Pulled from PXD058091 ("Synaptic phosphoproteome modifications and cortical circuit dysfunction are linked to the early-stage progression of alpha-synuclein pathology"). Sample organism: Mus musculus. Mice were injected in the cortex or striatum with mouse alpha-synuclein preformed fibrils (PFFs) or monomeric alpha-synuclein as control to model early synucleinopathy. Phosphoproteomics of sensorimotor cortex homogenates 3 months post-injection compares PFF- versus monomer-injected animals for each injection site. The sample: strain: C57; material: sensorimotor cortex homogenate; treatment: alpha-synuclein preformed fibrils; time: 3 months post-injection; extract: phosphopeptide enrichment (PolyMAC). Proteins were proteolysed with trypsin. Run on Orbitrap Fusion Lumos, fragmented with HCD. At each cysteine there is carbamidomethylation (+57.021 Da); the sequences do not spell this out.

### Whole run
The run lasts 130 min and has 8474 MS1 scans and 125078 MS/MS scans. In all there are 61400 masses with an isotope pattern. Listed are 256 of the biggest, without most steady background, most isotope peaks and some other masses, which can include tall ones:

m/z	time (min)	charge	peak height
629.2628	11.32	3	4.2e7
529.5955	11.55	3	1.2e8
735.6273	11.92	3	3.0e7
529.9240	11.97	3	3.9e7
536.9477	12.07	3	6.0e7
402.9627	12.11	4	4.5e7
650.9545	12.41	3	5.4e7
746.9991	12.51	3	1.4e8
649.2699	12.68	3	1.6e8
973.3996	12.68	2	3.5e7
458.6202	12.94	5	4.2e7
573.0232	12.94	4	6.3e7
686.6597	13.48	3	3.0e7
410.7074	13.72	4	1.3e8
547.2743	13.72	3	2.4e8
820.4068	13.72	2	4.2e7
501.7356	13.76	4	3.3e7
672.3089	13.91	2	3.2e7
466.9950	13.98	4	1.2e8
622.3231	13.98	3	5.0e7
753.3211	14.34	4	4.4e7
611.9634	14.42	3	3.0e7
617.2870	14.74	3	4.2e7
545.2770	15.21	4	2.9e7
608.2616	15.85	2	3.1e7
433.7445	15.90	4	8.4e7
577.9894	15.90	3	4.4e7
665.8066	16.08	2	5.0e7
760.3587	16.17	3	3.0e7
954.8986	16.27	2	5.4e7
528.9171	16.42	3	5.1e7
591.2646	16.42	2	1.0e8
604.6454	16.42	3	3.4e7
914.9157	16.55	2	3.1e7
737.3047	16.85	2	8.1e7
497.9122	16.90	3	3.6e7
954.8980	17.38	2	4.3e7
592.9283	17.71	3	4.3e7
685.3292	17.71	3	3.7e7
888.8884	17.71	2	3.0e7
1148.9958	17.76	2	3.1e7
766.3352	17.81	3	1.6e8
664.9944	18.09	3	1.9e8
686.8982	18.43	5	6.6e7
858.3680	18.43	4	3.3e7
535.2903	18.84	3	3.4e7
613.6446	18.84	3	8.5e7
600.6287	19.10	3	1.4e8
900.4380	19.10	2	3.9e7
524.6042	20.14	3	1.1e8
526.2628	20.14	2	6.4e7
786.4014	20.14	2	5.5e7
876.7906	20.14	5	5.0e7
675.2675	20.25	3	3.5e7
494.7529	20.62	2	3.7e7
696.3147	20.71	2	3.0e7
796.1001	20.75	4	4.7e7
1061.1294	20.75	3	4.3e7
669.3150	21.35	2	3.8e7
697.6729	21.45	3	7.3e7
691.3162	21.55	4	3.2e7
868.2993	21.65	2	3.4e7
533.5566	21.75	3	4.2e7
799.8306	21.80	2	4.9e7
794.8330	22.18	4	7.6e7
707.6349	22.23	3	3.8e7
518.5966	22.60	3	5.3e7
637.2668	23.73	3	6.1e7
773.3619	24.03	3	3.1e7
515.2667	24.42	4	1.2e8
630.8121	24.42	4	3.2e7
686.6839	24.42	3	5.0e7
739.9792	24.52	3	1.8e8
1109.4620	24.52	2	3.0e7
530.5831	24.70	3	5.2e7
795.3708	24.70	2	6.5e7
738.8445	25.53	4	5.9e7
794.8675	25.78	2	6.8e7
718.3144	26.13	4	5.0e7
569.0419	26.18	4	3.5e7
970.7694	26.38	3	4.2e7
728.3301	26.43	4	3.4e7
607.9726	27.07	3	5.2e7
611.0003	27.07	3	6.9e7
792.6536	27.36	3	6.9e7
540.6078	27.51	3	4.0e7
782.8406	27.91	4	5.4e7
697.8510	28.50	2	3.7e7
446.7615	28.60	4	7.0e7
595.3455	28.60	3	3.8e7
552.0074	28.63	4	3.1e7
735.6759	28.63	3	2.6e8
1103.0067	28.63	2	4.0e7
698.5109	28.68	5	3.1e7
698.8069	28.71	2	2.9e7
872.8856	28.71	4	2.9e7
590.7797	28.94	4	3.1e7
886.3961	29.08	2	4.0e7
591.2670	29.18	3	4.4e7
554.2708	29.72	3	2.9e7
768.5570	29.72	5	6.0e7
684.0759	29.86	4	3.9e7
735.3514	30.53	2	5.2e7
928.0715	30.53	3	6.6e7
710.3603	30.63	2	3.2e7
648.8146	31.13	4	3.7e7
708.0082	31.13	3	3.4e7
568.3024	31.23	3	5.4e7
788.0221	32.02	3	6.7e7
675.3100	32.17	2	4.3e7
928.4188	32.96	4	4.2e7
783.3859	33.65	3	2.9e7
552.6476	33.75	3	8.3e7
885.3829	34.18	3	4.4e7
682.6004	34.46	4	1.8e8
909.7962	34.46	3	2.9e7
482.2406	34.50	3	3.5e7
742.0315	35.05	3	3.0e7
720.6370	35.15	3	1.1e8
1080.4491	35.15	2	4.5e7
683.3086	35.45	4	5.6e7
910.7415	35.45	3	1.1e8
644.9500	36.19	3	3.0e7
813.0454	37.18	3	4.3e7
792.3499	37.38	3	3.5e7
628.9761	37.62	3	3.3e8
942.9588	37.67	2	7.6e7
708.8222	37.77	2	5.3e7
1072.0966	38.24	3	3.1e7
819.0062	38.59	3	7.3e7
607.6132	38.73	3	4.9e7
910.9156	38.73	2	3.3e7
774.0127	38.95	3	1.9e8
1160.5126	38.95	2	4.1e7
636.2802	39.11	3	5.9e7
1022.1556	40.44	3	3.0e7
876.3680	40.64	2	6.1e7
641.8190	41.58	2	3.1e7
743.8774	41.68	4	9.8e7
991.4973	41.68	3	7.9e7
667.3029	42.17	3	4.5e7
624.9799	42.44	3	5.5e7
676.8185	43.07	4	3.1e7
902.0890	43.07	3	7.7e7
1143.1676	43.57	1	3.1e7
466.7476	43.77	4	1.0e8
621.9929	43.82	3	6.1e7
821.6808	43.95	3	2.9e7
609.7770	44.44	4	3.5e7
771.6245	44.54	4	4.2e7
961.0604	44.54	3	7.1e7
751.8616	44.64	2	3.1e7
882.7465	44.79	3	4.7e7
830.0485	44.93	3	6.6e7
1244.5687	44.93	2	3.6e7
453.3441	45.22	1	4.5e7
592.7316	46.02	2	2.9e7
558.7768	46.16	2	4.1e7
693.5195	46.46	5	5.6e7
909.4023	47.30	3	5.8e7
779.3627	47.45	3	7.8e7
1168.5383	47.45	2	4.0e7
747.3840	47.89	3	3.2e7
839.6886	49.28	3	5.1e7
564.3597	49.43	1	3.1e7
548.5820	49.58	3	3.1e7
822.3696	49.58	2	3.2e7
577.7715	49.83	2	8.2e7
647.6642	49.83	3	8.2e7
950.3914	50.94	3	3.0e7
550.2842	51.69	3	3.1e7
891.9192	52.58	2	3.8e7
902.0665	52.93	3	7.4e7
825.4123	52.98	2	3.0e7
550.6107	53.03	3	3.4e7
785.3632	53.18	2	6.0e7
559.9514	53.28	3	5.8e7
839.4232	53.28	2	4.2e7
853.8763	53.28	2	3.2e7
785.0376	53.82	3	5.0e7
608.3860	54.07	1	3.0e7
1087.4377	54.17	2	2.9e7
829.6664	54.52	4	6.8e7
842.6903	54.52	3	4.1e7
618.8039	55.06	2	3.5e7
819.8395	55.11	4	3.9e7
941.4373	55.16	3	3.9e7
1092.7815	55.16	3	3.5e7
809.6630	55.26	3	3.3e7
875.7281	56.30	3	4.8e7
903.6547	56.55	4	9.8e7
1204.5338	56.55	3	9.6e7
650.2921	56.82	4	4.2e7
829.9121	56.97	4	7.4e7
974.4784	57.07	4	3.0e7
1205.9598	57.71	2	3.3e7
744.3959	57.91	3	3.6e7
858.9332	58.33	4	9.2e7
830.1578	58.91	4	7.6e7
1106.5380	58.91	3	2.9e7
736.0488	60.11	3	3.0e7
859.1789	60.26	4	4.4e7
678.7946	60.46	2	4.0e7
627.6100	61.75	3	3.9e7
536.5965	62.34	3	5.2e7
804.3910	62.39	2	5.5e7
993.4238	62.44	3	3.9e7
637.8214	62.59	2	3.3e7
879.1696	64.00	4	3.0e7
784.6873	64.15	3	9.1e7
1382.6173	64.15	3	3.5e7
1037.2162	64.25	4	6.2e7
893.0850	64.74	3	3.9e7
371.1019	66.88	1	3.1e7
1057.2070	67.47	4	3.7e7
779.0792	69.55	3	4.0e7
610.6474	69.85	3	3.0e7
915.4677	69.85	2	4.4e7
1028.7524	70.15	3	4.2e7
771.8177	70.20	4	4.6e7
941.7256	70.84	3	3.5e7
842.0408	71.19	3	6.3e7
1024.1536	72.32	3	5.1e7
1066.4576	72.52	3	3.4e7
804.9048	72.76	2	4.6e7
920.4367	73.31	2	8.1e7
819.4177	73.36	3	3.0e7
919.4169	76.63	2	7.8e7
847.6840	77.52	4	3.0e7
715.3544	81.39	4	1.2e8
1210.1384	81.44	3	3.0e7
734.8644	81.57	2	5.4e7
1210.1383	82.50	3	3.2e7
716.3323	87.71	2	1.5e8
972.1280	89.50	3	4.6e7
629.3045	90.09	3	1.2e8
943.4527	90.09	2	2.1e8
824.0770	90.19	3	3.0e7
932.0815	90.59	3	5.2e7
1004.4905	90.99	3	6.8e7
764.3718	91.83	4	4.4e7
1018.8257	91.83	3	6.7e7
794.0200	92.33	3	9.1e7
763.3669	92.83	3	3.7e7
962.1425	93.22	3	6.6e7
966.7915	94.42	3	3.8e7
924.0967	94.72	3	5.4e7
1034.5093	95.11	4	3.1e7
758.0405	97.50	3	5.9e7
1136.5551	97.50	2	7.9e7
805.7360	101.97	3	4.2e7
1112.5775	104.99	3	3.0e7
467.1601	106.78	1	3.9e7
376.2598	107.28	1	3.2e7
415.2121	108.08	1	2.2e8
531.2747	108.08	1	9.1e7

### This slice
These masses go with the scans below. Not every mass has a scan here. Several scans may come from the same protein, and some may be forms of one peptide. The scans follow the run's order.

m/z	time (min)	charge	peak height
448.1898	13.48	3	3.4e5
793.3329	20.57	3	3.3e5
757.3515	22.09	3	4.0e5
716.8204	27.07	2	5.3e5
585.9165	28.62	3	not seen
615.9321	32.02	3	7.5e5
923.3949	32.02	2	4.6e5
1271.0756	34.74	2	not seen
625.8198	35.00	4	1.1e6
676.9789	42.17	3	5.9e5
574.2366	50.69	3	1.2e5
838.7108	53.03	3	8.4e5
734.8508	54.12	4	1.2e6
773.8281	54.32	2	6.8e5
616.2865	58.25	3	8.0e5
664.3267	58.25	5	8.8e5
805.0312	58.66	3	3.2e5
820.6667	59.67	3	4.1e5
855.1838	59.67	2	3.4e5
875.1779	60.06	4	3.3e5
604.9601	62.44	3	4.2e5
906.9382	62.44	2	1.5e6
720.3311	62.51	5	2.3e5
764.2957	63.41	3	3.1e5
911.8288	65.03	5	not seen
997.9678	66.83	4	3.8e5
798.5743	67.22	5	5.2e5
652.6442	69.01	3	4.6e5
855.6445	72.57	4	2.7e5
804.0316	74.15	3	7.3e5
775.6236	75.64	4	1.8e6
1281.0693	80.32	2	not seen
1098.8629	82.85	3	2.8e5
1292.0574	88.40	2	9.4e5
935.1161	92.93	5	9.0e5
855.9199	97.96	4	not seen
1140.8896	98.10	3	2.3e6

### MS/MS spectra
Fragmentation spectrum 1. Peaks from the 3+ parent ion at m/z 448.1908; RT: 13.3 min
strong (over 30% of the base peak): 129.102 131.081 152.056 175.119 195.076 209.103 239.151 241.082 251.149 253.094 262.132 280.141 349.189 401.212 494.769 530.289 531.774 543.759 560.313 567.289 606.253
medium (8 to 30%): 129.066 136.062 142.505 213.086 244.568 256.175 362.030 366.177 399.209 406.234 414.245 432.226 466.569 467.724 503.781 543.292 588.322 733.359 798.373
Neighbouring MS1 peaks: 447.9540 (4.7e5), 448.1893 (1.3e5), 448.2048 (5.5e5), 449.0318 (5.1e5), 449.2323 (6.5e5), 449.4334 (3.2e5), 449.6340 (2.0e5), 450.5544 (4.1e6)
Peaks accounted for: -
Match: none found

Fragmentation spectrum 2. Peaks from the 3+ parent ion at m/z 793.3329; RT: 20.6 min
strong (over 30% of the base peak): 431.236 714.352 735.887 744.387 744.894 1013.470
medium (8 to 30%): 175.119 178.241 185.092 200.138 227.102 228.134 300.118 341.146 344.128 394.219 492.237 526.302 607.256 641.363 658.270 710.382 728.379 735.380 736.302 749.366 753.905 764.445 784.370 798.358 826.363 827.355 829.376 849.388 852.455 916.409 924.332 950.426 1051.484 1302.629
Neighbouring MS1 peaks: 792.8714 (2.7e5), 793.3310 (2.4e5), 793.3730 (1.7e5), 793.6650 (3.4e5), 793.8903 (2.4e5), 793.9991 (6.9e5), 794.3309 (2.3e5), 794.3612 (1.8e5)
Peaks accounted for:
m/z 714.352: y7
m/z 1013.470: y10
m/z 431.236: y4
m/z 341.146: internal PEN
m/z 826.363: b8-H3PO4
m/z 916.409: y9
m/z 175.119: y1
m/z 658.270: b6-H3PO4
m/z 829.376: y8
m/z 394.219: b4-H3PO4
m/z 300.118: internal PSD
m/z 924.332: b8
Match: APRS[Phospho]PS[Phospho]PAPENTPSDPADQGAR (confidence 0.90)
Protein: Zinc finger protein ZFPM1 (Zfpm1, O35615)

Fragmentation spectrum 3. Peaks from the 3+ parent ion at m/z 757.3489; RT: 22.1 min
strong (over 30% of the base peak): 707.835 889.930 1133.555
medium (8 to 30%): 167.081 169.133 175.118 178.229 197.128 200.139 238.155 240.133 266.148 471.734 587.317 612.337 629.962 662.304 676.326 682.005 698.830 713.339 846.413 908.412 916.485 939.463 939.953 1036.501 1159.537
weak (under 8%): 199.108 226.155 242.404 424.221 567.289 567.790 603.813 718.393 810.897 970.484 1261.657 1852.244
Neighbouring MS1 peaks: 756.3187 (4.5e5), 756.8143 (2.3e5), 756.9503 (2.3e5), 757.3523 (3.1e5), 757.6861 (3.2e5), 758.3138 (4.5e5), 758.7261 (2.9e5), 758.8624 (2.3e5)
Peaks accounted for:
m/z 889.930: y15^2
m/z 1133.555: y9
m/z 846.413: y14^2
m/z 939.463: y16^2
m/z 175.118: y1
m/z 908.412: y7
m/z 1036.501: y8
m/z 1261.657: y10
m/z 567.790: y9^2 isotope
m/z 810.897: y13^2
m/z 567.289: y9^2
Match: AGS[Phospho]PVSATEEKPKETYPNER (confidence 0.90)
Protein: Zinc finger protein ZFPM1 (Zfpm1, O35615)

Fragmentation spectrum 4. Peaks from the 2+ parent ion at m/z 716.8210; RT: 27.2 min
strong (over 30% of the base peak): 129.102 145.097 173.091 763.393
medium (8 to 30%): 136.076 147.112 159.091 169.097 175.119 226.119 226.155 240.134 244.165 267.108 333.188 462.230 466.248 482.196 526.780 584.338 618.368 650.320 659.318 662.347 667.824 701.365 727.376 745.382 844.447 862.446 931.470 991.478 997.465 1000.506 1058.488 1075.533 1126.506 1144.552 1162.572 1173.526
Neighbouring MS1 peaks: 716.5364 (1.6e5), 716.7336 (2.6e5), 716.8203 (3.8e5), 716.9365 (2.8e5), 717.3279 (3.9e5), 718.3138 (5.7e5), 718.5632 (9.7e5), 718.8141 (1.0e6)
Peaks accounted for:
m/z 763.393: y7
m/z 173.091: b2
m/z 145.097: a2
m/z 745.382: y7-H2O
m/z 333.188: y3
m/z 175.119: y1
m/z 1162.572: y12-H3PO4
m/z 662.347: y6
m/z 1075.533: y11-H3PO4
m/z 462.230: y4
m/z 844.447: y8-H2O
m/z 466.248: y9-H3PO4^2
m/z 667.824: p-H3PO4^2
Match: TASGSS[Phospho]VTSLEGTR (confidence 0.75) / TASGS[Phospho]SVTSLEGTR (confidence 0.15) / TASGSSVT[Phospho]SLEGTR (confidence 0.05)
The doubt is over which residue is modified.
Protein: Protein NDRG1 (Ndrg1, Q62433)

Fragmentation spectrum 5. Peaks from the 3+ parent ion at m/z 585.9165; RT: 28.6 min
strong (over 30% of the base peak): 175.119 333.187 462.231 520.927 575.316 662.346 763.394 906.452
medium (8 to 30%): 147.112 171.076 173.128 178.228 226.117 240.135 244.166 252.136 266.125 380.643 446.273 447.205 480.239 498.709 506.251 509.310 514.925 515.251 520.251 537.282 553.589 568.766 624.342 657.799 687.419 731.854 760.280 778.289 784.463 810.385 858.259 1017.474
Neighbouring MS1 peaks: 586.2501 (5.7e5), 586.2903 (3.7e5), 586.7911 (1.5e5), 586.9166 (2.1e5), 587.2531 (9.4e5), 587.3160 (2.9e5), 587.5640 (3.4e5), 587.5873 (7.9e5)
Peaks accounted for:
m/z 763.394: y7
m/z 662.346: y6
m/z 462.231: y4
m/z 333.187: y3
m/z 175.119: y1
m/z 575.316: y5
m/z 498.709: b10-H3PO4^2
Match: S[Phospho]RTASGS[Phospho]SVTSLEGTR (confidence 0.15) / S[Phospho]RTASGSS[Phospho]VTSLEGTR (confidence 0.15) / SRTASGS[Phospho]S[Phospho]VTSLEGTR (confidence 0.10) / SRTAS[Phospho]GS[Phospho]SVTSLEGTR (confidence 0.10)
The doubt is over which residue is modified.
Protein: Protein NDRG1 (Ndrg1, Q62433), if the peptide is right

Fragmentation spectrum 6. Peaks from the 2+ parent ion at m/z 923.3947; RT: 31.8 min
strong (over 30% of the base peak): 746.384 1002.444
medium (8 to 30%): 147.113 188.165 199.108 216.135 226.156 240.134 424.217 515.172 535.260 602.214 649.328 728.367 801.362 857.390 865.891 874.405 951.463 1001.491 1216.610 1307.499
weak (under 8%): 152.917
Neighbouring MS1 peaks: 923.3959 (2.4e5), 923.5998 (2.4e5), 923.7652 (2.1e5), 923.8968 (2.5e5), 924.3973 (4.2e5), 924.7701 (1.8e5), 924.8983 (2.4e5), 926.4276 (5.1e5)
Peaks accounted for:
m/z 746.384: y6
m/z 1002.444: b10-H3PO4
m/z 874.405: p-H3PO4^2
m/z 649.328: y5
m/z 1001.491: y8-H3PO4
m/z 801.362: b15-H3PO4^2
m/z 147.113: y1
m/z 424.217: y3
m/z 1216.610: y10-H3PO4
m/z 515.172: b6-NH3
m/z 602.214: b7-NH3
m/z 216.135: internal SK
m/z 535.260: y4-NH3
Match: GSSDNASKWS[Phospho]PPQNYK (confidence 0.90)
Protein: Abscission/NoCut checkpoint regulator (Zfyve19, Q9DAZ9)

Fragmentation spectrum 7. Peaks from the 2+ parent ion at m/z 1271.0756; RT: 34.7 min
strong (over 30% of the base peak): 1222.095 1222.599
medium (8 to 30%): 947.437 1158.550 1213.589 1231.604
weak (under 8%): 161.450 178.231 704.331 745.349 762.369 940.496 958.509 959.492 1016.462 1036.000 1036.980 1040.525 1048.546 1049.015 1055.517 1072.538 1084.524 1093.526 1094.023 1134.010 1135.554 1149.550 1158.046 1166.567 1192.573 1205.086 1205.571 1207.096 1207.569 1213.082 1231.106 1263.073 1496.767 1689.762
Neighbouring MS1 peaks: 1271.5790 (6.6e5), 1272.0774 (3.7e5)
Peaks accounted for:
m/z 1222.599: p-H3PO4^2 isotope
m/z 1222.095: p-H3PO4^2
m/z 947.437: b8
m/z 1496.767: y13-H3PO4
m/z 1084.524: b19-H3PO4^2
m/z 1016.462: b9-H3PO4
m/z 958.509: y8
m/z 704.331: b6
m/z 1048.546: y18-H3PO4^2
m/z 940.496: y8-H2O
m/z 1055.517: y9-NH3
m/z 762.369: y6
m/z 1072.538: y9
m/z 745.349: y6-NH3
Match: SMESLRQDS[Phospho]LNQNPVSQRDEK (confidence 0.90)
Protein: Glutamate receptor ionotropic, NMDA 2A (Grin2a, P35436)

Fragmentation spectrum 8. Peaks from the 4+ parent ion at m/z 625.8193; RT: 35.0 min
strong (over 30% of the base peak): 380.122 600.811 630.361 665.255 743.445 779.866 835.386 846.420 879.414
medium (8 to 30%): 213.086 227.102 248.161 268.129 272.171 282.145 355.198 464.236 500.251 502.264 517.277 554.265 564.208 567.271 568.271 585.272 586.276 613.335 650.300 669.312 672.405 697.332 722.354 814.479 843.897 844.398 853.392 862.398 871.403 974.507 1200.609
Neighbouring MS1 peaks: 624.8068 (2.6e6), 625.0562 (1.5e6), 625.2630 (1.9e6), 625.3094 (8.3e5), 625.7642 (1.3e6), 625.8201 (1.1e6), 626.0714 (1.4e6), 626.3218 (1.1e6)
Peaks accounted for:
m/z 630.361: b5
m/z 846.420: y8
m/z 600.811: y11^2
m/z 879.414: y16^2
m/z 743.445: b6
m/z 835.386: y15-NH3^2
m/z 779.866: y14^2
m/z 1200.609: y11
m/z 517.277: b4
m/z 650.300: y6
m/z 248.161: y2
m/z 814.479: b7
m/z 844.398: y15^2 isotope
m/z 464.236: y4
m/z 227.102: internal EP
m/z 355.198: internal PEK
m/z 722.354: y13^2
m/z 613.335: b5-NH3
m/z 500.251: b4-NH3
m/z 974.507: y9
m/z 502.264: internal PYQL
m/z 843.897: y15^2
Match: KPYQLIAQDNEPEKPVADSETK (confidence 0.99)
Protein: Excitatory amino acid transporter 1 (Slc1a3, P56564)

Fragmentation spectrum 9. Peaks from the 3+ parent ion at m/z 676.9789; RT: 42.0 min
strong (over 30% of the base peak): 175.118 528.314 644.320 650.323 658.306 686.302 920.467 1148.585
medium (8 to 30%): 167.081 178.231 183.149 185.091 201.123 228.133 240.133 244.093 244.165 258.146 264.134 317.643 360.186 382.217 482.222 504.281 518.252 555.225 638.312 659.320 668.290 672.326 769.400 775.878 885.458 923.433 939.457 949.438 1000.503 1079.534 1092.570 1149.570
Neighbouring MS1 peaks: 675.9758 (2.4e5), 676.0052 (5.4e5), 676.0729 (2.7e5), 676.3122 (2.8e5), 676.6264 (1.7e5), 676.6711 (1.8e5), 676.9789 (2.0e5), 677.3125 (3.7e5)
Peaks accounted for:
m/z 644.320: p-H3PO4^3
m/z 920.467: y8
m/z 175.118: y1
m/z 504.281: y4
m/z 317.643: b5^2
m/z 518.252: y9^2
m/z 555.225: b9^2
Match: RRS[Phospho]PGLCSDSSLEESLR (confidence 0.85)
Protein: Zinc finger protein 318 (Znf318, Q99PP2)

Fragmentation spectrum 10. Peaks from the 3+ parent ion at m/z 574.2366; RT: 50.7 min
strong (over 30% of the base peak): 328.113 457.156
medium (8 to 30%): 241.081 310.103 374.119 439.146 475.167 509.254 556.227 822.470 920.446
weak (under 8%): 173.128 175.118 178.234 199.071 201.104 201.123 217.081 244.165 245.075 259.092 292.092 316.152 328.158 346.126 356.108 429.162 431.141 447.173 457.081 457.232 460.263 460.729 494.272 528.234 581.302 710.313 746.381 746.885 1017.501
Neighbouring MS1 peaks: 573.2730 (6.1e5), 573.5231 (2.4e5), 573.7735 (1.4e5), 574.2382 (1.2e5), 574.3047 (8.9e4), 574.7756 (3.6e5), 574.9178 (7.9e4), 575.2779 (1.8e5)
Peaks accounted for: -
Match: no peptide assigned

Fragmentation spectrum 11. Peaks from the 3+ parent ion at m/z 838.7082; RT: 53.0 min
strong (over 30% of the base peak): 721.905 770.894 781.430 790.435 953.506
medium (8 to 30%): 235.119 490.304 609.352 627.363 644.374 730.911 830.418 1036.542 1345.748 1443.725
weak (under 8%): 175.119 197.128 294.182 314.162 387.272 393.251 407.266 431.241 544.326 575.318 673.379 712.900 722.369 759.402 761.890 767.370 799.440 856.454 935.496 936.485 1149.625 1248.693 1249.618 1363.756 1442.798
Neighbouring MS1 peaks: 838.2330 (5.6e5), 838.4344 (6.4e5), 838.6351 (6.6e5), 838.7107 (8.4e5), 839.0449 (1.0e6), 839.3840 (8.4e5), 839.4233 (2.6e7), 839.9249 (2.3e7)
Peaks accounted for:
m/z 1249.618: y11
m/z 175.119: y1
m/z 767.370: y6
Match: CPSDPYKHS[Phospho]LPSQAVNDSYLR (confidence 0.40) / CPS[Phospho]DPYKHSLPSQAVNDSYLR (confidence 0.10) / CPSDPY[Phospho]KHSLPSQAVNDSYLR (confidence 0.10)
The doubt is over which residue is modified.
Protein: Glutamate receptor ionotropic, NMDA 2A (Grin2a, P35436), if the peptide is right

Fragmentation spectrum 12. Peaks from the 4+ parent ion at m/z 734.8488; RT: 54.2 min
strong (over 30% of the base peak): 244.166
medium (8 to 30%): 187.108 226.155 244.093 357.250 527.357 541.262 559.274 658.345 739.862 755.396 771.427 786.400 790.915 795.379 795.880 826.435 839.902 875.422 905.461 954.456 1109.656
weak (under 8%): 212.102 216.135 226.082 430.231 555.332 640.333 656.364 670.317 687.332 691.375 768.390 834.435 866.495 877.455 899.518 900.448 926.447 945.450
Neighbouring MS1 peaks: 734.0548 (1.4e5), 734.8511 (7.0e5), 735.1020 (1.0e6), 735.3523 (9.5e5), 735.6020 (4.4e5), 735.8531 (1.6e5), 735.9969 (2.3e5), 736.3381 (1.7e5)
Peaks accounted for:
m/z 244.166: y2
m/z 839.902: y15^2
m/z 559.274: b5
m/z 658.345: b6
m/z 226.155: y2-H2O
m/z 875.422: y16^2
m/z 954.456: y18^2
m/z 786.400: b7
m/z 826.435: y16-H3PO4^2
m/z 790.915: y15-H3PO4^2
m/z 357.250: y3
m/z 527.357: y5
m/z 755.396: y14-H3PO4^2
m/z 905.461: y18-H3PO4^2
m/z 739.862: y13^2
m/z 541.262: b5-H2O
m/z 795.880: y14-H2O^2 isotope
m/z 1109.656: y10
m/z 795.379: y14-H2O^2
m/z 771.427: y7
m/z 244.093: internal NE
m/z 187.108: b2
m/z 656.364: y12^2
m/z 640.333: b6-H2O
m/z 226.082: internal NE-H2O
m/z 555.332: y10^2
m/z 900.448: b8
m/z 430.231: b4
m/z 216.135: internal SK
m/z 945.450: y18-H2O^2
m/z 768.390: b7-H2O
m/z 899.518: y8
Match: VSKDEVQNEGTAAES[Phospho]DSPLKEDGLLPK (confidence 0.55) / VSKDEVQNEGTAAESDS[Phospho]PLKEDGLLPK (confidence 0.45)
The doubt is over which residue is modified.
Protein: Cell cycle and apoptosis regulator protein 2 (Ccar2, Q8VDP4)

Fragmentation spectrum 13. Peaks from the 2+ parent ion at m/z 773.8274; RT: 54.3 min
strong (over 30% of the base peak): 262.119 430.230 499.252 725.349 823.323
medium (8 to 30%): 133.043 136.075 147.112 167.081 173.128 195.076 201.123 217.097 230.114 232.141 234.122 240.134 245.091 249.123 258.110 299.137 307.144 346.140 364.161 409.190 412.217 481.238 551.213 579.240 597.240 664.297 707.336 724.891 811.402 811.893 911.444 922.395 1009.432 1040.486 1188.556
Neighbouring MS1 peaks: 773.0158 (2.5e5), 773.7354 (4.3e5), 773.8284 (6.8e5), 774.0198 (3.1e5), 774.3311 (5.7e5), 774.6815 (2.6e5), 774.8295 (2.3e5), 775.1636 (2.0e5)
Peaks accounted for:
m/z 725.349: y7-H3PO4
m/z 262.119: b2
m/z 823.323: y7
m/z 430.230: y4
m/z 499.252: y5-H3PO4
m/z 911.444: y9-H3PO4
m/z 245.091: b2-NH3
m/z 1009.432: y9
m/z 147.112: y1
m/z 1040.486: y10-H3PO4
m/z 409.190: b3
m/z 597.240: y5
m/z 234.122: a2
m/z 412.217: y4-H2O
m/z 922.395: y8
Match: FNFESVPES[Phospho]PGEK (confidence 0.99)
Protein: Trafficking protein particle complex subunit 9 (Trappc9, Q3U0M1)

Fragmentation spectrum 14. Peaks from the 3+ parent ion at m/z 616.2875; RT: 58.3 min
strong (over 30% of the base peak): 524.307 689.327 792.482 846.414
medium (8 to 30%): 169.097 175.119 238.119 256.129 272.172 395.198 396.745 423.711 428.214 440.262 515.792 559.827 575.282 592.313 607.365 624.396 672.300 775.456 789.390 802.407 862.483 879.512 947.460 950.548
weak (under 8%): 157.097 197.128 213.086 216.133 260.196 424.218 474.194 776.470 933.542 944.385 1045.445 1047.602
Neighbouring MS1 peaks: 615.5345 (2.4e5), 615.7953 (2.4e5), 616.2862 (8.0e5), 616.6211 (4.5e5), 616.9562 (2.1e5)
Peaks accounted for:
m/z 846.414: y8-H3PO4
m/z 689.327: b6
m/z 947.460: y9-H3PO4
m/z 802.407: b7
m/z 672.300: b6-NH3
m/z 592.313: y5
m/z 423.711: y8-H3PO4^2
m/z 395.198: y7-H3PO4^2
m/z 428.214: b4
m/z 789.390: y7-H3PO4
m/z 575.282: b5
m/z 474.194: internal PDFN
m/z 216.133: b2
m/z 944.385: y8
m/z 157.097: b3^2
m/z 1045.445: y9
m/z 260.196: y2
Match: KSPDFNLTGS[Phospho]QSNMLK (confidence 0.98)
Protein: Glutamate receptor ionotropic, NMDA 2A (Grin2a, P35436)

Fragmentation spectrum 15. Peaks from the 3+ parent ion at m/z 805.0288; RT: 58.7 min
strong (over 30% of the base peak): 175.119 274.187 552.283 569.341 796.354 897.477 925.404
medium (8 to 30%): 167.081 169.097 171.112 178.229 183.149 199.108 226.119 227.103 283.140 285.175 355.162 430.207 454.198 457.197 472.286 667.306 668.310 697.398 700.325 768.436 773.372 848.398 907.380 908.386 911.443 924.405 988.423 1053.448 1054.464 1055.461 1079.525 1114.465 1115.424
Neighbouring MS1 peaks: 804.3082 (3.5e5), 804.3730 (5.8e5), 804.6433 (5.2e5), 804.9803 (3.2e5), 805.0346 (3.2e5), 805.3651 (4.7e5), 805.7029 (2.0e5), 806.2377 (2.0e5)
Peaks accounted for:
m/z 569.341: y5
m/z 175.119: y1
m/z 897.477: y8
m/z 768.436: y7
m/z 283.140: b3-H3PO4
m/z 848.398: b8-H3PO4
m/z 355.162: internal PEQ
m/z 472.286: y4
m/z 285.175: y5^2
m/z 430.207: b4-H3PO4
m/z 697.398: y6
Match: AQT[Phospho]FPSYAPEQSEEAQPPLSR (confidence 0.35) / AQTFPSYAPEQS[Phospho]EEAQPPLSR (confidence 0.35) / AQTFPS[Phospho]YAPEQSEEAQPPLSR (confidence 0.20)
The doubt is over which residue is modified.
Protein: Docking protein 6 (Dok6, Q2MHE5)

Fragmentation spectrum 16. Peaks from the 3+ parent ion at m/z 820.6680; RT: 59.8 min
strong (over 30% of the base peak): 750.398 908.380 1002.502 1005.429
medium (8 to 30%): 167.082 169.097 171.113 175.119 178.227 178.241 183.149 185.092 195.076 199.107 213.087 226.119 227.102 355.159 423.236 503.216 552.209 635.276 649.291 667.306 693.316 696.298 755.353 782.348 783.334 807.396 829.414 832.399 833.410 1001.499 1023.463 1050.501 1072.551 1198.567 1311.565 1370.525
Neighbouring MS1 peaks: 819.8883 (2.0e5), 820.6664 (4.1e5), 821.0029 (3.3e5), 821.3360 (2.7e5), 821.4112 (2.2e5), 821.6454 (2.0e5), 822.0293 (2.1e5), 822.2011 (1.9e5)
Peaks accounted for:
m/z 1005.429: y9-H3PO4
m/z 908.380: y8-H3PO4
m/z 783.334: b8
m/z 175.119: y1
m/z 423.236: y3
m/z 667.306: y5
m/z 503.216: y9-H3PO4^2
m/z 167.082: internal PS-H2O
m/z 552.209: y9^2
m/z 1050.501: b11
m/z 696.298: b7
m/z 171.113: a2
m/z 199.107: b2
m/z 185.092: internal PS
m/z 649.291: y5-H2O
Match: TPSDTGHSPIGFCPGS[Phospho]DEDFTR (confidence 0.90)
Protein: Syntabulin (Sybu, Q8BHS8)

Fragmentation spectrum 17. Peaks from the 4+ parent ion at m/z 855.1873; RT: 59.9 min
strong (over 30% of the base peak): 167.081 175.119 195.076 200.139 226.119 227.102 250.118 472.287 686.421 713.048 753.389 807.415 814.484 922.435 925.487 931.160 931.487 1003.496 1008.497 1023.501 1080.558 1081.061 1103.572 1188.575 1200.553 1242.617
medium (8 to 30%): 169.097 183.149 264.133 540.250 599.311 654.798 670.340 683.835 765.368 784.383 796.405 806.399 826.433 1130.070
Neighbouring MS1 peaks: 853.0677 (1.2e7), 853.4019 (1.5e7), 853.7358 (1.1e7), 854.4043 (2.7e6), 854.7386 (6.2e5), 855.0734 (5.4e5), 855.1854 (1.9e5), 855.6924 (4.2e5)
Peaks accounted for:
m/z 472.287: y4
m/z 1081.061: y21^2 isotope
m/z 686.421: y6
m/z 200.139: b2
m/z 1080.558: y21^2
m/z 175.119: y1
m/z 1242.617: y25-H2O^2
m/z 814.484: y7
m/z 1003.496: b9
m/z 806.399: b15^2
Match: AKVET[Phospho]PPLSASPPQQRPPGPGTGDSAQTLPSLR (confidence 0.75) / AKVETPPLSAS[Phospho]PPQQRPPGPGTGDSAQTLPSLR (confidence 0.10)
The doubt is over which residue is modified.
Protein: TSC22 domain family protein 4 (Tsc22d4, Q9EQN3)

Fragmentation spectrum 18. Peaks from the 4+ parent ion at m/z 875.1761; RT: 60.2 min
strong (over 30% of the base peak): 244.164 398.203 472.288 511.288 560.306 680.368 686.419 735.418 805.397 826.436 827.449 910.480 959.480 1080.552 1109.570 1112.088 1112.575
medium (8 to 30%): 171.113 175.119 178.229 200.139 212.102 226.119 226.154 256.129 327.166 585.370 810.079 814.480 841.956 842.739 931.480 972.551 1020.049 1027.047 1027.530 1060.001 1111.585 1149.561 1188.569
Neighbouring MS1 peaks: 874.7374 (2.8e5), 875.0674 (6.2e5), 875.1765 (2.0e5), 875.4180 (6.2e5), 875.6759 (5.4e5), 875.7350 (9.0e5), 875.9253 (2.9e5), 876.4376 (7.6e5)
Peaks accounted for:
m/z 472.288: y4
m/z 1080.552: y21^2
m/z 686.419: y6
m/z 511.288: b5-H3PO4
m/z 959.480: y19-NH3^2
m/z 814.480: y7
m/z 256.129: internal PGT
m/z 585.370: y5
m/z 972.551: y9
m/z 200.139: b2
m/z 175.119: y1
m/z 212.102: internal GPG
Match: AKVET[Phospho]PPLSAS[Phospho]PPQQRPPGPGTGDSAQTLPSLR (confidence 0.70) / AKVET[Phospho]PPLS[Phospho]ASPPQQRPPGPGTGDSAQTLPSLR (confidence 0.15)
The doubt is over which residue is modified.
Protein: TSC22 domain family protein 4 (Tsc22d4, Q9EQN3), if the peptide is right

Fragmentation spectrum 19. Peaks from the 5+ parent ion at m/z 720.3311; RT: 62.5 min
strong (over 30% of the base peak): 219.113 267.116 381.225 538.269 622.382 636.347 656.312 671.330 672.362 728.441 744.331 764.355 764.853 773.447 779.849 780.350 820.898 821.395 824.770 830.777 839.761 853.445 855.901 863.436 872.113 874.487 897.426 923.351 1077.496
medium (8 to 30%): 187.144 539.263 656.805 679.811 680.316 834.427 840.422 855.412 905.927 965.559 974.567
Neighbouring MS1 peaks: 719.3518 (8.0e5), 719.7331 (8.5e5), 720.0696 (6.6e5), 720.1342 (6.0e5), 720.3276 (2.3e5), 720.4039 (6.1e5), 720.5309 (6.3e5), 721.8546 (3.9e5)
Peaks accounted for:
m/z 780.350: y15^2 isotope
m/z 779.849: y15^2
m/z 636.347: y6
m/z 764.853: b13-H3PO4^2 isotope
m/z 1077.496: y10
m/z 764.355: b13-H3PO4^2
m/z 821.395: b14-H3PO4^2 isotope
m/z 381.225: y3
m/z 820.898: b14-H3PO4^2
m/z 744.331: y14^2
m/z 680.316: y13^2 isotope
m/z 679.811: y13^2
Match: FRT[Phospho]PSELHNDNFSLSTIAEGSHPNDDPSAPHK (confidence 0.40) / FRTPSELHNDNFS[Phospho]LSTIAEGSHPNDDPSAPHK (confidence 0.25) / FRTPS[Phospho]ELHNDNFSLSTIAEGSHPNDDPSAPHK (confidence 0.20)
The doubt is over which residue is modified.
Protein: Isoform 2 of Chondroitin sulfate proteoglycan 5 (Cspg5, Q71M36-2)

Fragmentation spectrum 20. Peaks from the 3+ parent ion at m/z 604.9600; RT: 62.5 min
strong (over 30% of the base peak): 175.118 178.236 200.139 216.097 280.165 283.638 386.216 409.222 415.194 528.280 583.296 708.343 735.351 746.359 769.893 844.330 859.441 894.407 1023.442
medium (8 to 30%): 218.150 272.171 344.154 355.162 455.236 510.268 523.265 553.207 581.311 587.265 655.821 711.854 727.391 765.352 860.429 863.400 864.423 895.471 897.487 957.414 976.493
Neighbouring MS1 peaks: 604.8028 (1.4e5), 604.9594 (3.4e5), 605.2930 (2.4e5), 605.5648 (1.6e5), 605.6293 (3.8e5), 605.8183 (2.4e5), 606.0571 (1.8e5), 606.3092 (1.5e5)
Peaks accounted for:
m/z 746.359: y6-H3PO4
m/z 859.441: y7-H3PO4
m/z 583.296: y5-H3PO4
m/z 386.216: y3
m/z 415.194: b4
m/z 216.097: b2
m/z 175.118: y1
m/z 528.280: b5
m/z 844.330: y6
m/z 735.351: y12^2
m/z 455.236: y4-H3PO4
m/z 553.207: y4
m/z 344.154: b3
m/z 957.414: y7
m/z 510.268: b5-H2O
Match: TNQAILSQLYQS[Phospho]PNR (confidence 0.99)
Protein: ELAV-like protein 2 (Elavl2, Q60899)

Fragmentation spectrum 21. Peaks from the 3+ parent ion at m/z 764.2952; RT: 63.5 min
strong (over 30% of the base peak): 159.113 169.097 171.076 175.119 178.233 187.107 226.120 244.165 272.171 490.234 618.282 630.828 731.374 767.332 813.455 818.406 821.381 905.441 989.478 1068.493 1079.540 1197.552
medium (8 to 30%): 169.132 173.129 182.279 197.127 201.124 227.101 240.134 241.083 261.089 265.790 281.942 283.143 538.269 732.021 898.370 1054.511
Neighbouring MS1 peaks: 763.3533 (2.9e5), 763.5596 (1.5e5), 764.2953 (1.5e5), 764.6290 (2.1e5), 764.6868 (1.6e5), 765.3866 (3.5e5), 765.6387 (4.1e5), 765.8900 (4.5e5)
Peaks accounted for:
m/z 905.441: y8
m/z 244.165: y2
m/z 818.406: y7
m/z 731.374: y6
m/z 1068.493: y9
m/z 490.234: y4
m/z 1197.552: y10
m/z 169.097: b2-H3PO4
m/z 618.282: y5
m/z 240.134: b3-H3PO4
Match: S[Phospho]VASNQS[Phospho]EMEYSSLQDMPK (confidence 0.45) / S[Phospho]VAS[Phospho]NQSEMEYSSLQDMPK (confidence 0.40) / SVAS[Phospho]NQS[Phospho]EMEYSSLQDMPK (confidence 0.10)
The doubt is over which residue is modified.
Protein: Cell cycle and apoptosis regulator protein 2 (Ccar2, Q8VDP4)

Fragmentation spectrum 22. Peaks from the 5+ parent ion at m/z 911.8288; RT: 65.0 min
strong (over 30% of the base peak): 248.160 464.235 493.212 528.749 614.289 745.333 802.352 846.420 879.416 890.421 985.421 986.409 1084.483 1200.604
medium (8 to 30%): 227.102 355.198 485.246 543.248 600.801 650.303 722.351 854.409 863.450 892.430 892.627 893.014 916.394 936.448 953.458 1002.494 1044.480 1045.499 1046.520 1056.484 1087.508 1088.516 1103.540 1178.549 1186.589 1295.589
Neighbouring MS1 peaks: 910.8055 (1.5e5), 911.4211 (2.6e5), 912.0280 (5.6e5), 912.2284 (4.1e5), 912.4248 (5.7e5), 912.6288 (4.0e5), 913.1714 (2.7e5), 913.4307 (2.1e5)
Compared with scan 8, the neutral mass is about 2054.86 Da heavier. The peaks in common include that scan's y2, y4, y6, y8, y11, y11^2, y13^2 and y16^2.
Peaks accounted for:
m/z 846.420: y8
m/z 1200.604: y11
m/z 614.289: b5
m/z 1084.483: b10-H3PO4
m/z 985.421: b9-H3PO4
m/z 879.416: y16^2
m/z 493.212: b9-H3PO4^2
m/z 745.333: b6
m/z 464.235: y4
m/z 802.352: b7
m/z 248.160: y2
m/z 1087.508: y28^3
m/z 355.198: internal PEK
m/z 227.102: internal EP
m/z 916.394: b8
m/z 1186.589: y21^2
m/z 485.246: b4
m/z 722.351: y13^2
m/z 1103.540: y10
m/z 600.801: y11^2
m/z 650.303: y6
Match: NRDVEMGNS[Phospho]VIEENEMKKPYQLIAQDNEPEKPVADSETK (confidence 0.90)
Protein: Excitatory amino acid transporter 1 (Slc1a3, P56564)

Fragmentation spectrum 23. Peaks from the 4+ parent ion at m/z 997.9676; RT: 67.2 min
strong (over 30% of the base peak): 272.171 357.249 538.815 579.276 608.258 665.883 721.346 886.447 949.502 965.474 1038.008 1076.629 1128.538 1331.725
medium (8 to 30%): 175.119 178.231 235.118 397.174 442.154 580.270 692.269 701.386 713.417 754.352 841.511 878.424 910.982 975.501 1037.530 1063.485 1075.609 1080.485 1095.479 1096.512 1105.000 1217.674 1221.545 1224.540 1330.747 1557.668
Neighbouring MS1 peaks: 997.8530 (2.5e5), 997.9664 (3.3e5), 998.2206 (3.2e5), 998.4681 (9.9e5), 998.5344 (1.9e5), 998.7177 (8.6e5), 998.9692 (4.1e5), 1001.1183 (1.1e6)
Peaks accounted for:
m/z 357.249: y3
m/z 665.883: y12^2
m/z 886.447: y16^2
m/z 442.154: internal PNDD
m/z 713.417: y6
m/z 1330.747: y12
m/z 1224.540: b11-H3PO4
m/z 397.174: b4-H3PO4
m/z 1075.609: y9
m/z 841.511: y7
Match: T[Phospho]PSELHNDNFSLSTIAEGSHPNDDPSAPHKIQDPLK (confidence 0.40) / TPS[Phospho]ELHNDNFSLSTIAEGSHPNDDPSAPHKIQDPLK (confidence 0.10)
The doubt is over which residue is modified.
Protein: Isoform 2 of Chondroitin sulfate proteoglycan 5 (Cspg5, Q71M36-2), if the peptide is right

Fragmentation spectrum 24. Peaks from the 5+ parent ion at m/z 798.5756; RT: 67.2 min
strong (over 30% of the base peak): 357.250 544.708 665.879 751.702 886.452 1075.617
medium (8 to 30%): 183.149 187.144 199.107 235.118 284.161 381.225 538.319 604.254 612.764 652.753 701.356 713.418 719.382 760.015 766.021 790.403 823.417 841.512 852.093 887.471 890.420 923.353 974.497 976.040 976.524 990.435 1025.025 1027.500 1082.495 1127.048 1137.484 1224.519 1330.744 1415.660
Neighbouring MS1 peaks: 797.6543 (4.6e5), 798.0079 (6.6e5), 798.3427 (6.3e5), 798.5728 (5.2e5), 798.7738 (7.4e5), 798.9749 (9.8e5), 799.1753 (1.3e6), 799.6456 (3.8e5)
Peaks accounted for:
m/z 357.250: y3
m/z 665.879: y12^2
m/z 886.452: y16^2
m/z 751.702: y21^3
m/z 1075.617: y9
m/z 544.708: b9^2
m/z 538.319: y9^2
m/z 652.753: b11-H2O^2
m/z 841.512: y7
m/z 199.107: b2
m/z 1224.519: b11-H3PO4
m/z 719.382: internal PHKIQD
m/z 1127.048: y21^2
m/z 235.118: internal HP
m/z 713.418: y6
m/z 1137.484: b10-H3PO4
m/z 852.093: y24^3
m/z 1330.744: y12
m/z 612.764: b11-H3PO4^2
m/z 990.435: b9-H3PO4
Match: TPS[Phospho]ELHNDNFSLSTIAEGSHPNDDPSAPHKIQDPLK (confidence 0.65) / T[Phospho]PSELHNDNFSLSTIAEGSHPNDDPSAPHKIQDPLK (confidence 0.15) / TPSELHNDNFS[Phospho]LSTIAEGSHPNDDPSAPHKIQDPLK (confidence 0.05)
The doubt is over which residue is modified.
Protein: Isoform 2 of Chondroitin sulfate proteoglycan 5 (Cspg5, Q71M36-2)

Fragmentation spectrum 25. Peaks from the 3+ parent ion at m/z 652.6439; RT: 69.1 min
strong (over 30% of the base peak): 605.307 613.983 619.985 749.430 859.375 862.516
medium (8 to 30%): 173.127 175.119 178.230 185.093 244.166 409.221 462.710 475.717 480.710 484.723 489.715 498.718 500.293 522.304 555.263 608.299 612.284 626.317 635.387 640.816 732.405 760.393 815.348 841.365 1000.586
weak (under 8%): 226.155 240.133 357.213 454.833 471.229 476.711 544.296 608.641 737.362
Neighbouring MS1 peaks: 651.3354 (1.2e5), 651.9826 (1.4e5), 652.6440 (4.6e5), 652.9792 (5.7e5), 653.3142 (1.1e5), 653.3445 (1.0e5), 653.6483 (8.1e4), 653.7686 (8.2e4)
Peaks accounted for:
m/z 749.430: y6
m/z 619.985: p-H3PO4^3
m/z 862.516: y7
m/z 859.375: b8-H3PO4
m/z 498.718: b9-H3PO4^2
m/z 175.119: y1
m/z 635.387: y5
m/z 500.293: y8^2
m/z 612.284: b11-H3PO4^2
m/z 522.304: y4
m/z 555.263: b10-H3PO4^2
m/z 409.221: y3
m/z 732.405: y6-NH3
m/z 471.229: b4
Match: RDQATS[Phospho]MSHINLLFSR (confidence 0.35) / RDQAT[Phospho]SMSHINLLFSR (confidence 0.35) / RDQATSMS[Phospho]HINLLFSR (confidence 0.30)
The doubt is over which residue is modified.
Protein: Family with sequence similarity 171, member A1 (Fam171a1, A2ATK9)

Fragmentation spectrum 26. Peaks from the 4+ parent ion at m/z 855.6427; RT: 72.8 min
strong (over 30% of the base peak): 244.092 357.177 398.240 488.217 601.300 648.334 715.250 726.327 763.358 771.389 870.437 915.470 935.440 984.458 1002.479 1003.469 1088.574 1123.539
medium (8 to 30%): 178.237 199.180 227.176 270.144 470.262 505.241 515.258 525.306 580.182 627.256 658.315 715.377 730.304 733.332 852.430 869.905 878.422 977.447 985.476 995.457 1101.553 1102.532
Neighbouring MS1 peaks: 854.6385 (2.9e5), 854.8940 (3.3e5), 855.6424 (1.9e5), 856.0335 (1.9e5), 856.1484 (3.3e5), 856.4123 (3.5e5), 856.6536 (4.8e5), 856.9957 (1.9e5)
Peaks accounted for:
m/z 915.470: b9
m/z 244.092: internal AN[Deamidated]G
m/z 984.458: b10-H2O
m/z 1002.479: b10
m/z 935.440: y9
m/z 771.389: b7
m/z 648.334: y6
m/z 726.327: b14-NH3^2
m/z 763.358: y7
m/z 658.315: b6
m/z 1101.553: b11
m/z 985.476: b10-NH3
Match: RGSDELLSGSVLS[Phospho]SPNSNMSGMVVTAN[Deamidated]GNDSKK (confidence 0.55)
Protein: Polypyrimidine tract-binding protein 2 (Ptbp2, Q91Z31), if the peptide is right

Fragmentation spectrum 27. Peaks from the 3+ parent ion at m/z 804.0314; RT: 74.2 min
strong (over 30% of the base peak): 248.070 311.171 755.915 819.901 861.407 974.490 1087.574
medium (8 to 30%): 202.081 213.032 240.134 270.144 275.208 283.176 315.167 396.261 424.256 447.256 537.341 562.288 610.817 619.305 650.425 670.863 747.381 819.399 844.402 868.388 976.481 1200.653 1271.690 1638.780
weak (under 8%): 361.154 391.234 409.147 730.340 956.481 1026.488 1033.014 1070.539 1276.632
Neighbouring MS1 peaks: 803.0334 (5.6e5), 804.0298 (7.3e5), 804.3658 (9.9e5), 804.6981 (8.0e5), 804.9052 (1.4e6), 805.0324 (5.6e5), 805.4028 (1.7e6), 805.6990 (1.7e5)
Peaks accounted for:
m/z 248.070: b2
m/z 819.901: y14-H3PO4^2 isotope
m/z 819.399: y14-H3PO4^2
m/z 868.388: y14^2
m/z 976.481: y17-H3PO4^2
m/z 361.154: b3
m/z 391.234: y3
m/z 1033.014: y18-H3PO4^2
m/z 1276.632: y11-H3PO4
Match: SCLSNLPTYSGHFTMRS[Phospho]PFK (confidence 0.70) / SCLSNLPTYSGHFT[Phospho]MRSPFK (confidence 0.15) / SCLSNLPTYS[Phospho]GHFTMRSPFK (confidence 0.05)
The doubt is over which residue is modified.
Protein: Glutamate receptor ionotropic, NMDA 2A (Grin2a, P35436)

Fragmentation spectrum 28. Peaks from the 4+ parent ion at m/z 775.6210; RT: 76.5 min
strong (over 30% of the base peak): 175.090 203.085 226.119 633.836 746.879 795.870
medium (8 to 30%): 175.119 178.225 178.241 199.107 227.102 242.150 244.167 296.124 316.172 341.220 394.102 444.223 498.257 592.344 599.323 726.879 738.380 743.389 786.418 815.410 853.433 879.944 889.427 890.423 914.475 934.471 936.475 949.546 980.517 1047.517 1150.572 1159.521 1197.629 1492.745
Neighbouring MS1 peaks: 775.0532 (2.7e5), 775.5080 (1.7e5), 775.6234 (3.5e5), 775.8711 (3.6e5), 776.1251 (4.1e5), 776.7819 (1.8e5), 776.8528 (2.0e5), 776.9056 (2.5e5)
Peaks accounted for:
m/z 746.879: y14-H3PO4^2
m/z 795.870: y14^2
m/z 203.085: b2
m/z 633.836: y12-H3PO4^2
m/z 175.090: a2
m/z 1197.629: y11
m/z 786.418: b7
m/z 599.323: y11^2
m/z 1047.517: b9
m/z 592.344: y5
m/z 242.150: internal IQ
m/z 394.102: internal PES[Phospho]
m/z 316.172: b3
m/z 1492.745: y14-H3PO4
m/z 227.102: internal PE
m/z 199.107: internal PE-CO
m/z 341.220: internal IQV
m/z 444.223: b4
Match: MAIQVDKFNFESVPES[Phospho]PGEKGHFANLK (confidence 0.90)
Protein: Trafficking protein particle complex subunit 9 (Trappc9, Q3U0M1)

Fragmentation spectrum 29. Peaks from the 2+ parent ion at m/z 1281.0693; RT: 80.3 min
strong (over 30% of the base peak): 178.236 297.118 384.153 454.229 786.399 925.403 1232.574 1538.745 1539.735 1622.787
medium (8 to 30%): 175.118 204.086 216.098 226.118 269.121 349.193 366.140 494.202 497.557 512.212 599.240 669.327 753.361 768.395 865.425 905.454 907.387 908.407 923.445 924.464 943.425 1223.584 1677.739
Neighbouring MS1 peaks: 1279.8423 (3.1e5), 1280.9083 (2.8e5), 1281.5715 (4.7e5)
Peaks accounted for:
m/z 786.399: y8
m/z 925.403: b10-H3PO4
m/z 1538.745: y14
m/z 454.229: internal PLGAD
m/z 297.118: b4
m/z 384.153: b5
m/z 366.140: b5-H2O
m/z 1677.739: b16-H3PO4
m/z 216.098: internal SQ
m/z 494.202: b6-H2O
m/z 923.445: y9
m/z 905.454: y9-H2O
m/z 269.121: a4
m/z 599.240: b7
m/z 768.395: y8-H2O
m/z 512.212: b6
Match: [Gln->pyro-Glu]-QGGASQSDKT[Phospho]PEELFHPLGADSQV (confidence 0.70) / [Gln->pyro-Glu]-QGGASQS[Phospho]DKTPEELFHPLGADSQV (confidence 0.20)
The doubt is over which residue is modified.
Protein: Solute carrier family 2, facilitated glucose transporter member 1 (Slc2a1, P17809)

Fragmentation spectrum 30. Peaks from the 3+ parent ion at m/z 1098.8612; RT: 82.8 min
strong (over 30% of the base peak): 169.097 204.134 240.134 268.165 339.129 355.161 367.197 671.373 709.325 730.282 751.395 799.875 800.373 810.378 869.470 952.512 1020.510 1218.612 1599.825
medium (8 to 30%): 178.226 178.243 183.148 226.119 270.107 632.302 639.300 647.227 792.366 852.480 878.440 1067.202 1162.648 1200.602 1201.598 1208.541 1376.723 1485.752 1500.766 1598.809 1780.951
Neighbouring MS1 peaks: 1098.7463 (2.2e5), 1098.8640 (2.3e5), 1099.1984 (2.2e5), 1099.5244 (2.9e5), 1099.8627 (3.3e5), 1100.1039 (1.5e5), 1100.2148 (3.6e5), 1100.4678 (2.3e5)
Peaks accounted for:
m/z 1020.510: b10
m/z 869.470: y8
m/z 810.378: b8
m/z 671.373: y6
m/z 169.097: internal PA
m/z 952.512: y9-H3PO4
m/z 268.165: internal PAV
m/z 709.325: b7
m/z 800.373: y15-H3PO4^2 isotope
m/z 1218.612: b12
m/z 204.134: y2
m/z 367.197: internal PTPA
m/z 355.161: b7^2
m/z 799.875: y15-H3PO4^2
m/z 1201.598: b12-NH3
m/z 1200.602: b12-H2O
m/z 1162.648: y11-H3PO4
m/z 1485.752: b15
m/z 792.366: b8-H2O
m/z 270.107: internal PGD
Match: GDLSQHATPLPTPAVLPGDS[Phospho]PIT[Phospho]PTPEQIGK (confidence 0.90)
Protein: Target of Myb1 membrane trafficking protein (Tom1, O88746)

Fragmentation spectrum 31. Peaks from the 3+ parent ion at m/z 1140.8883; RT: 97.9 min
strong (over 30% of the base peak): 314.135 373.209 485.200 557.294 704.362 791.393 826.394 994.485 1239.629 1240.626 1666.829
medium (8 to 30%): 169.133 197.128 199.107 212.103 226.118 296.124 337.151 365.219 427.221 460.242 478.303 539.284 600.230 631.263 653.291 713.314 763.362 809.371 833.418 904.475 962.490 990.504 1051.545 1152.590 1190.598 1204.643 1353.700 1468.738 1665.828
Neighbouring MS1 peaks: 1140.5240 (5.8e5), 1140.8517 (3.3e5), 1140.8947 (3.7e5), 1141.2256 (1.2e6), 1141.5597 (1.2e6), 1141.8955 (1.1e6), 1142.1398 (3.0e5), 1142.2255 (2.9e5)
Peaks accounted for:
m/z 557.294: y5
m/z 373.209: y3
m/z 791.393: y7
m/z 314.135: internal PTD
m/z 826.394: b8
m/z 1240.626: y11 isotope
m/z 1666.829: y15 isotope
m/z 704.362: y6
m/z 1239.629: y11
m/z 994.485: b10
m/z 485.200: internal PNSGE
m/z 1665.828: y15
m/z 212.103: internal PN
m/z 478.303: internal PAPVL
m/z 197.128: internal PV
m/z 904.475: y8
m/z 1051.545: y9
m/z 1152.590: y10
m/z 365.219: internal PAPV
m/z 833.418: y15^2
m/z 460.242: y4
m/z 199.107: internal PT
m/z 169.133: internal PV-CO
m/z 539.284: y5-H2O
m/z 296.124: internal PTD-H2O
m/z 1190.598: b12
m/z 427.221: internal PTDL
m/z 809.371: b8-NH3
Match: ILDPNSGEPAPVLSS[Phospho]PTPTDLSTFLSFPSPEK (confidence 0.55) / ILDPNSGEPAPVLSSPT[Phospho]PTDLSTFLSFPSPEK (confidence 0.15) / ILDPNSGEPAPVLS[Phospho]SPTPTDLSTFLSFPSPEK (confidence 0.15)
The doubt is over which residue is modified.
Protein: Ran GTPase-activating protein 1 (Rangap1, P46061)

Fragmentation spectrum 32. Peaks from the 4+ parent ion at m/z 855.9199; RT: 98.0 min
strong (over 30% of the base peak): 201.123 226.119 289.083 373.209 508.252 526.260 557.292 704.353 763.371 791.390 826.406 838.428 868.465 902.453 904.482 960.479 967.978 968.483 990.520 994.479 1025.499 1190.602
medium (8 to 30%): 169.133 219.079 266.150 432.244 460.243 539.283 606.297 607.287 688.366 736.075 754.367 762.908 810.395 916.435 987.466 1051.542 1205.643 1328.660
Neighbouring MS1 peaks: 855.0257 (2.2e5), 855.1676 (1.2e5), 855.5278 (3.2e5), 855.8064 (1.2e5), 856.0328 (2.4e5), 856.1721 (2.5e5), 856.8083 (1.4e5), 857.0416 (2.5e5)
Peaks accounted for:
m/z 557.292: y5
m/z 791.390: y7
m/z 373.209: y3
m/z 904.482: y8
m/z 994.479: b10
m/z 826.406: b8
m/z 704.353: y6
m/z 1190.602: b12
m/z 539.283: y5-H2O
m/z 460.243: y4
m/z 1051.542: y9
m/z 266.150: internal PAP
Match: ILDPNSGEPAPVLSS[Phospho]PTPTDLSTFLSFPSPEK (confidence 0.35) / ILDPNSGEPAPVLSSPT[Phospho]PTDLSTFLSFPSPEK (confidence 0.15) / ILDPNSGEPAPVLSSPTPTDLS[Phospho]TFLSFPSPEK (confidence 0.15) / ILDPNSGEPAPVLS[Phospho]SPTPTDLSTFLSFPSPEK (confidence 0.10)
The doubt is over which residue is modified.
Protein: Ran GTPase-activating protein 1 (Rangap1, P46061), if the peptide is right

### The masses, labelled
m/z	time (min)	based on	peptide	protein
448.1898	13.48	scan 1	not assigned	-
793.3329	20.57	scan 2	APRS[Phospho]PS[Phospho]PAPENTPSDPADQGAR	Zfpm1
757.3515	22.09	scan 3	AGS[Phospho]PVSATEEKPKETYPNER	Zfpm1
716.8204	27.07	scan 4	TASGSS[Phospho]VTSLEGTR (site uncertain)	Ndrg1
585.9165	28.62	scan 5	S[Phospho]RTASGS[Phospho]SVTSLEGTR (only a guess)	Ndrg1, if the peptide is right
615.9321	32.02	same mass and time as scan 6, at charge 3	GSSDNASKWS[Phospho]PPQNYK	Zfyve19
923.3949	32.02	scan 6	GSSDNASKWS[Phospho]PPQNYK	Zfyve19
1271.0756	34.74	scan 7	SMESLRQDS[Phospho]LNQNPVSQRDEK	Grin2a
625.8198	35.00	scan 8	KPYQLIAQDNEPEKPVADSETK	Slc1a3
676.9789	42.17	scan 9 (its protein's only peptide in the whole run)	RRS[Phospho]PGLCSDSSLEESLR	Znf318 (rests on one peptide)
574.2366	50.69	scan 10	not assigned	-
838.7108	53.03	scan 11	CPSDPYKHS[Phospho]LPSQAVNDSYLR (only a guess)	Grin2a, if the peptide is right
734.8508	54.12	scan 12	VSKDEVQNEGTAAES[Phospho]DSPLKEDGLLPK (site uncertain)	Ccar2
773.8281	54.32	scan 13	FNFESVPES[Phospho]PGEK	Trappc9
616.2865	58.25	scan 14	KSPDFNLTGS[Phospho]QSNMLK	Grin2a
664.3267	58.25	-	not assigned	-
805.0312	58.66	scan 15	AQT[Phospho]FPSYAPEQSEEAQPPLSR (site uncertain)	Dok6
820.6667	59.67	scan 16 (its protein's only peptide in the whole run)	TPSDTGHSPIGFCPGS[Phospho]DEDFTR	Sybu (rests on one peptide)
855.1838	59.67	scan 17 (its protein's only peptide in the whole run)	AKVET[Phospho]PPLSASPPQQRPPGPGTGDSAQTLPSLR (site uncertain)	Tsc22d4 (rests on one peptide)
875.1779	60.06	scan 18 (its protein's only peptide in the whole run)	AKVET[Phospho]PPLSAS[Phospho]PPQQRPPGPGTGDSAQTLPSLR (uncertain)	Tsc22d4, if the peptide is right (rests on one peptide)
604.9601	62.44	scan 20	TNQAILSQLYQS[Phospho]PNR	Elavl2
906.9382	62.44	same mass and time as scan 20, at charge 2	TNQAILSQLYQS[Phospho]PNR	Elavl2
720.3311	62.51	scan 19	FRT[Phospho]PSELHNDNFSLSTIAEGSHPNDDPSAPHK (site uncertain)	Cspg5
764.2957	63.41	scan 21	S[Phospho]VASNQS[Phospho]EMEYSSLQDMPK (site uncertain)	Ccar2
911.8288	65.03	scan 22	NRDVEMGNS[Phospho]VIEENEMKKPYQLIAQDNEPEKPVADSETK	Slc1a3
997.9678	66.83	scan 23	T[Phospho]PSELHNDNFSLSTIAEGSHPNDDPSAPHKIQDPLK (only a guess)	Cspg5, if the peptide is right
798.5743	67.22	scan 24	TPS[Phospho]ELHNDNFSLSTIAEGSHPNDDPSAPHKIQDPLK (site uncertain)	Cspg5
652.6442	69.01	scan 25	RDQATS[Phospho]MSHINLLFSR (site uncertain)	Fam171a1
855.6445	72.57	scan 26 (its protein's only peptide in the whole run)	RGSDELLSGSVLS[Phospho]SPNSNMSGMVVTAN[Deamidated]GNDSKK (uncertain)	Ptbp2, if the peptide is right (rests on one peptide)
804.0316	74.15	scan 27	SCLSNLPTYSGHFTMRS[Phospho]PFK (site uncertain)	Grin2a
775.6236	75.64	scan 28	MAIQVDKFNFESVPES[Phospho]PGEKGHFANLK	Trappc9
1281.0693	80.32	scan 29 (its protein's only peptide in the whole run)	[Gln->pyro-Glu]-QGGASQSDKT[Phospho]PEELFHPLGADSQV (site uncertain)	Slc2a1 (rests on one peptide)
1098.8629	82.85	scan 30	GDLSQHATPLPTPAVLPGDS[Phospho]PIT[Phospho]PTPEQIGK	Tom1
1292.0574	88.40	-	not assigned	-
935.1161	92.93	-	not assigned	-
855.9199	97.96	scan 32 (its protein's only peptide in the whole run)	ILDPNSGEPAPVLSS[Phospho]PTPTDLSTFLSFPSPEK (only a guess)	Rangap1, if the peptide is right (rests on one peptide)
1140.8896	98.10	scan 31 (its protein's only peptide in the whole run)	ILDPNSGEPAPVLSS[Phospho]PTPTDLSTFLSFPSPEK (site uncertain)	Rangap1 (rests on one peptide)

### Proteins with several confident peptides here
- Scans 2 and 3: 2 peptides of Zinc finger protein ZFPM1 (Zfpm1, O35615). These scans cover residues 284-303 and 922-943 of its 995 residues.
- Scans 7, 14 and 27: 3 peptides of Glutamate receptor ionotropic, NMDA 2A (Grin2a, P35436). These scans cover residues 881-896, 1017-1037 and 1216-1235 of its 1464 residues. Scan 11 may belong here too.
- Scans 8 and 22: 2 peptides of Excitatory amino acid transporter 1 (Slc1a3, P56564). These scans cover residues 504-542 of its 543 residues.
- Scans 12 and 21: 2 peptides of Cell cycle and apoptosis regulator protein 2 (Ccar2, Q8VDP4). These scans cover residues 596-622 and 674-692 of its 922 residues.
- Scans 13 and 28: 2 peptides of Trafficking protein particle complex subunit 9 (Trappc9, Q3U0M1). These scans cover residues 938-964 of its 1148 residues.
- Scans 19 and 24: 2 peptides of Isoform 2 of Chondroitin sulfate proteoglycan 5 (Cspg5, Q71M36-2). These scans cover residues 463-500 of its 539 residues. Scan 23 may belong here too.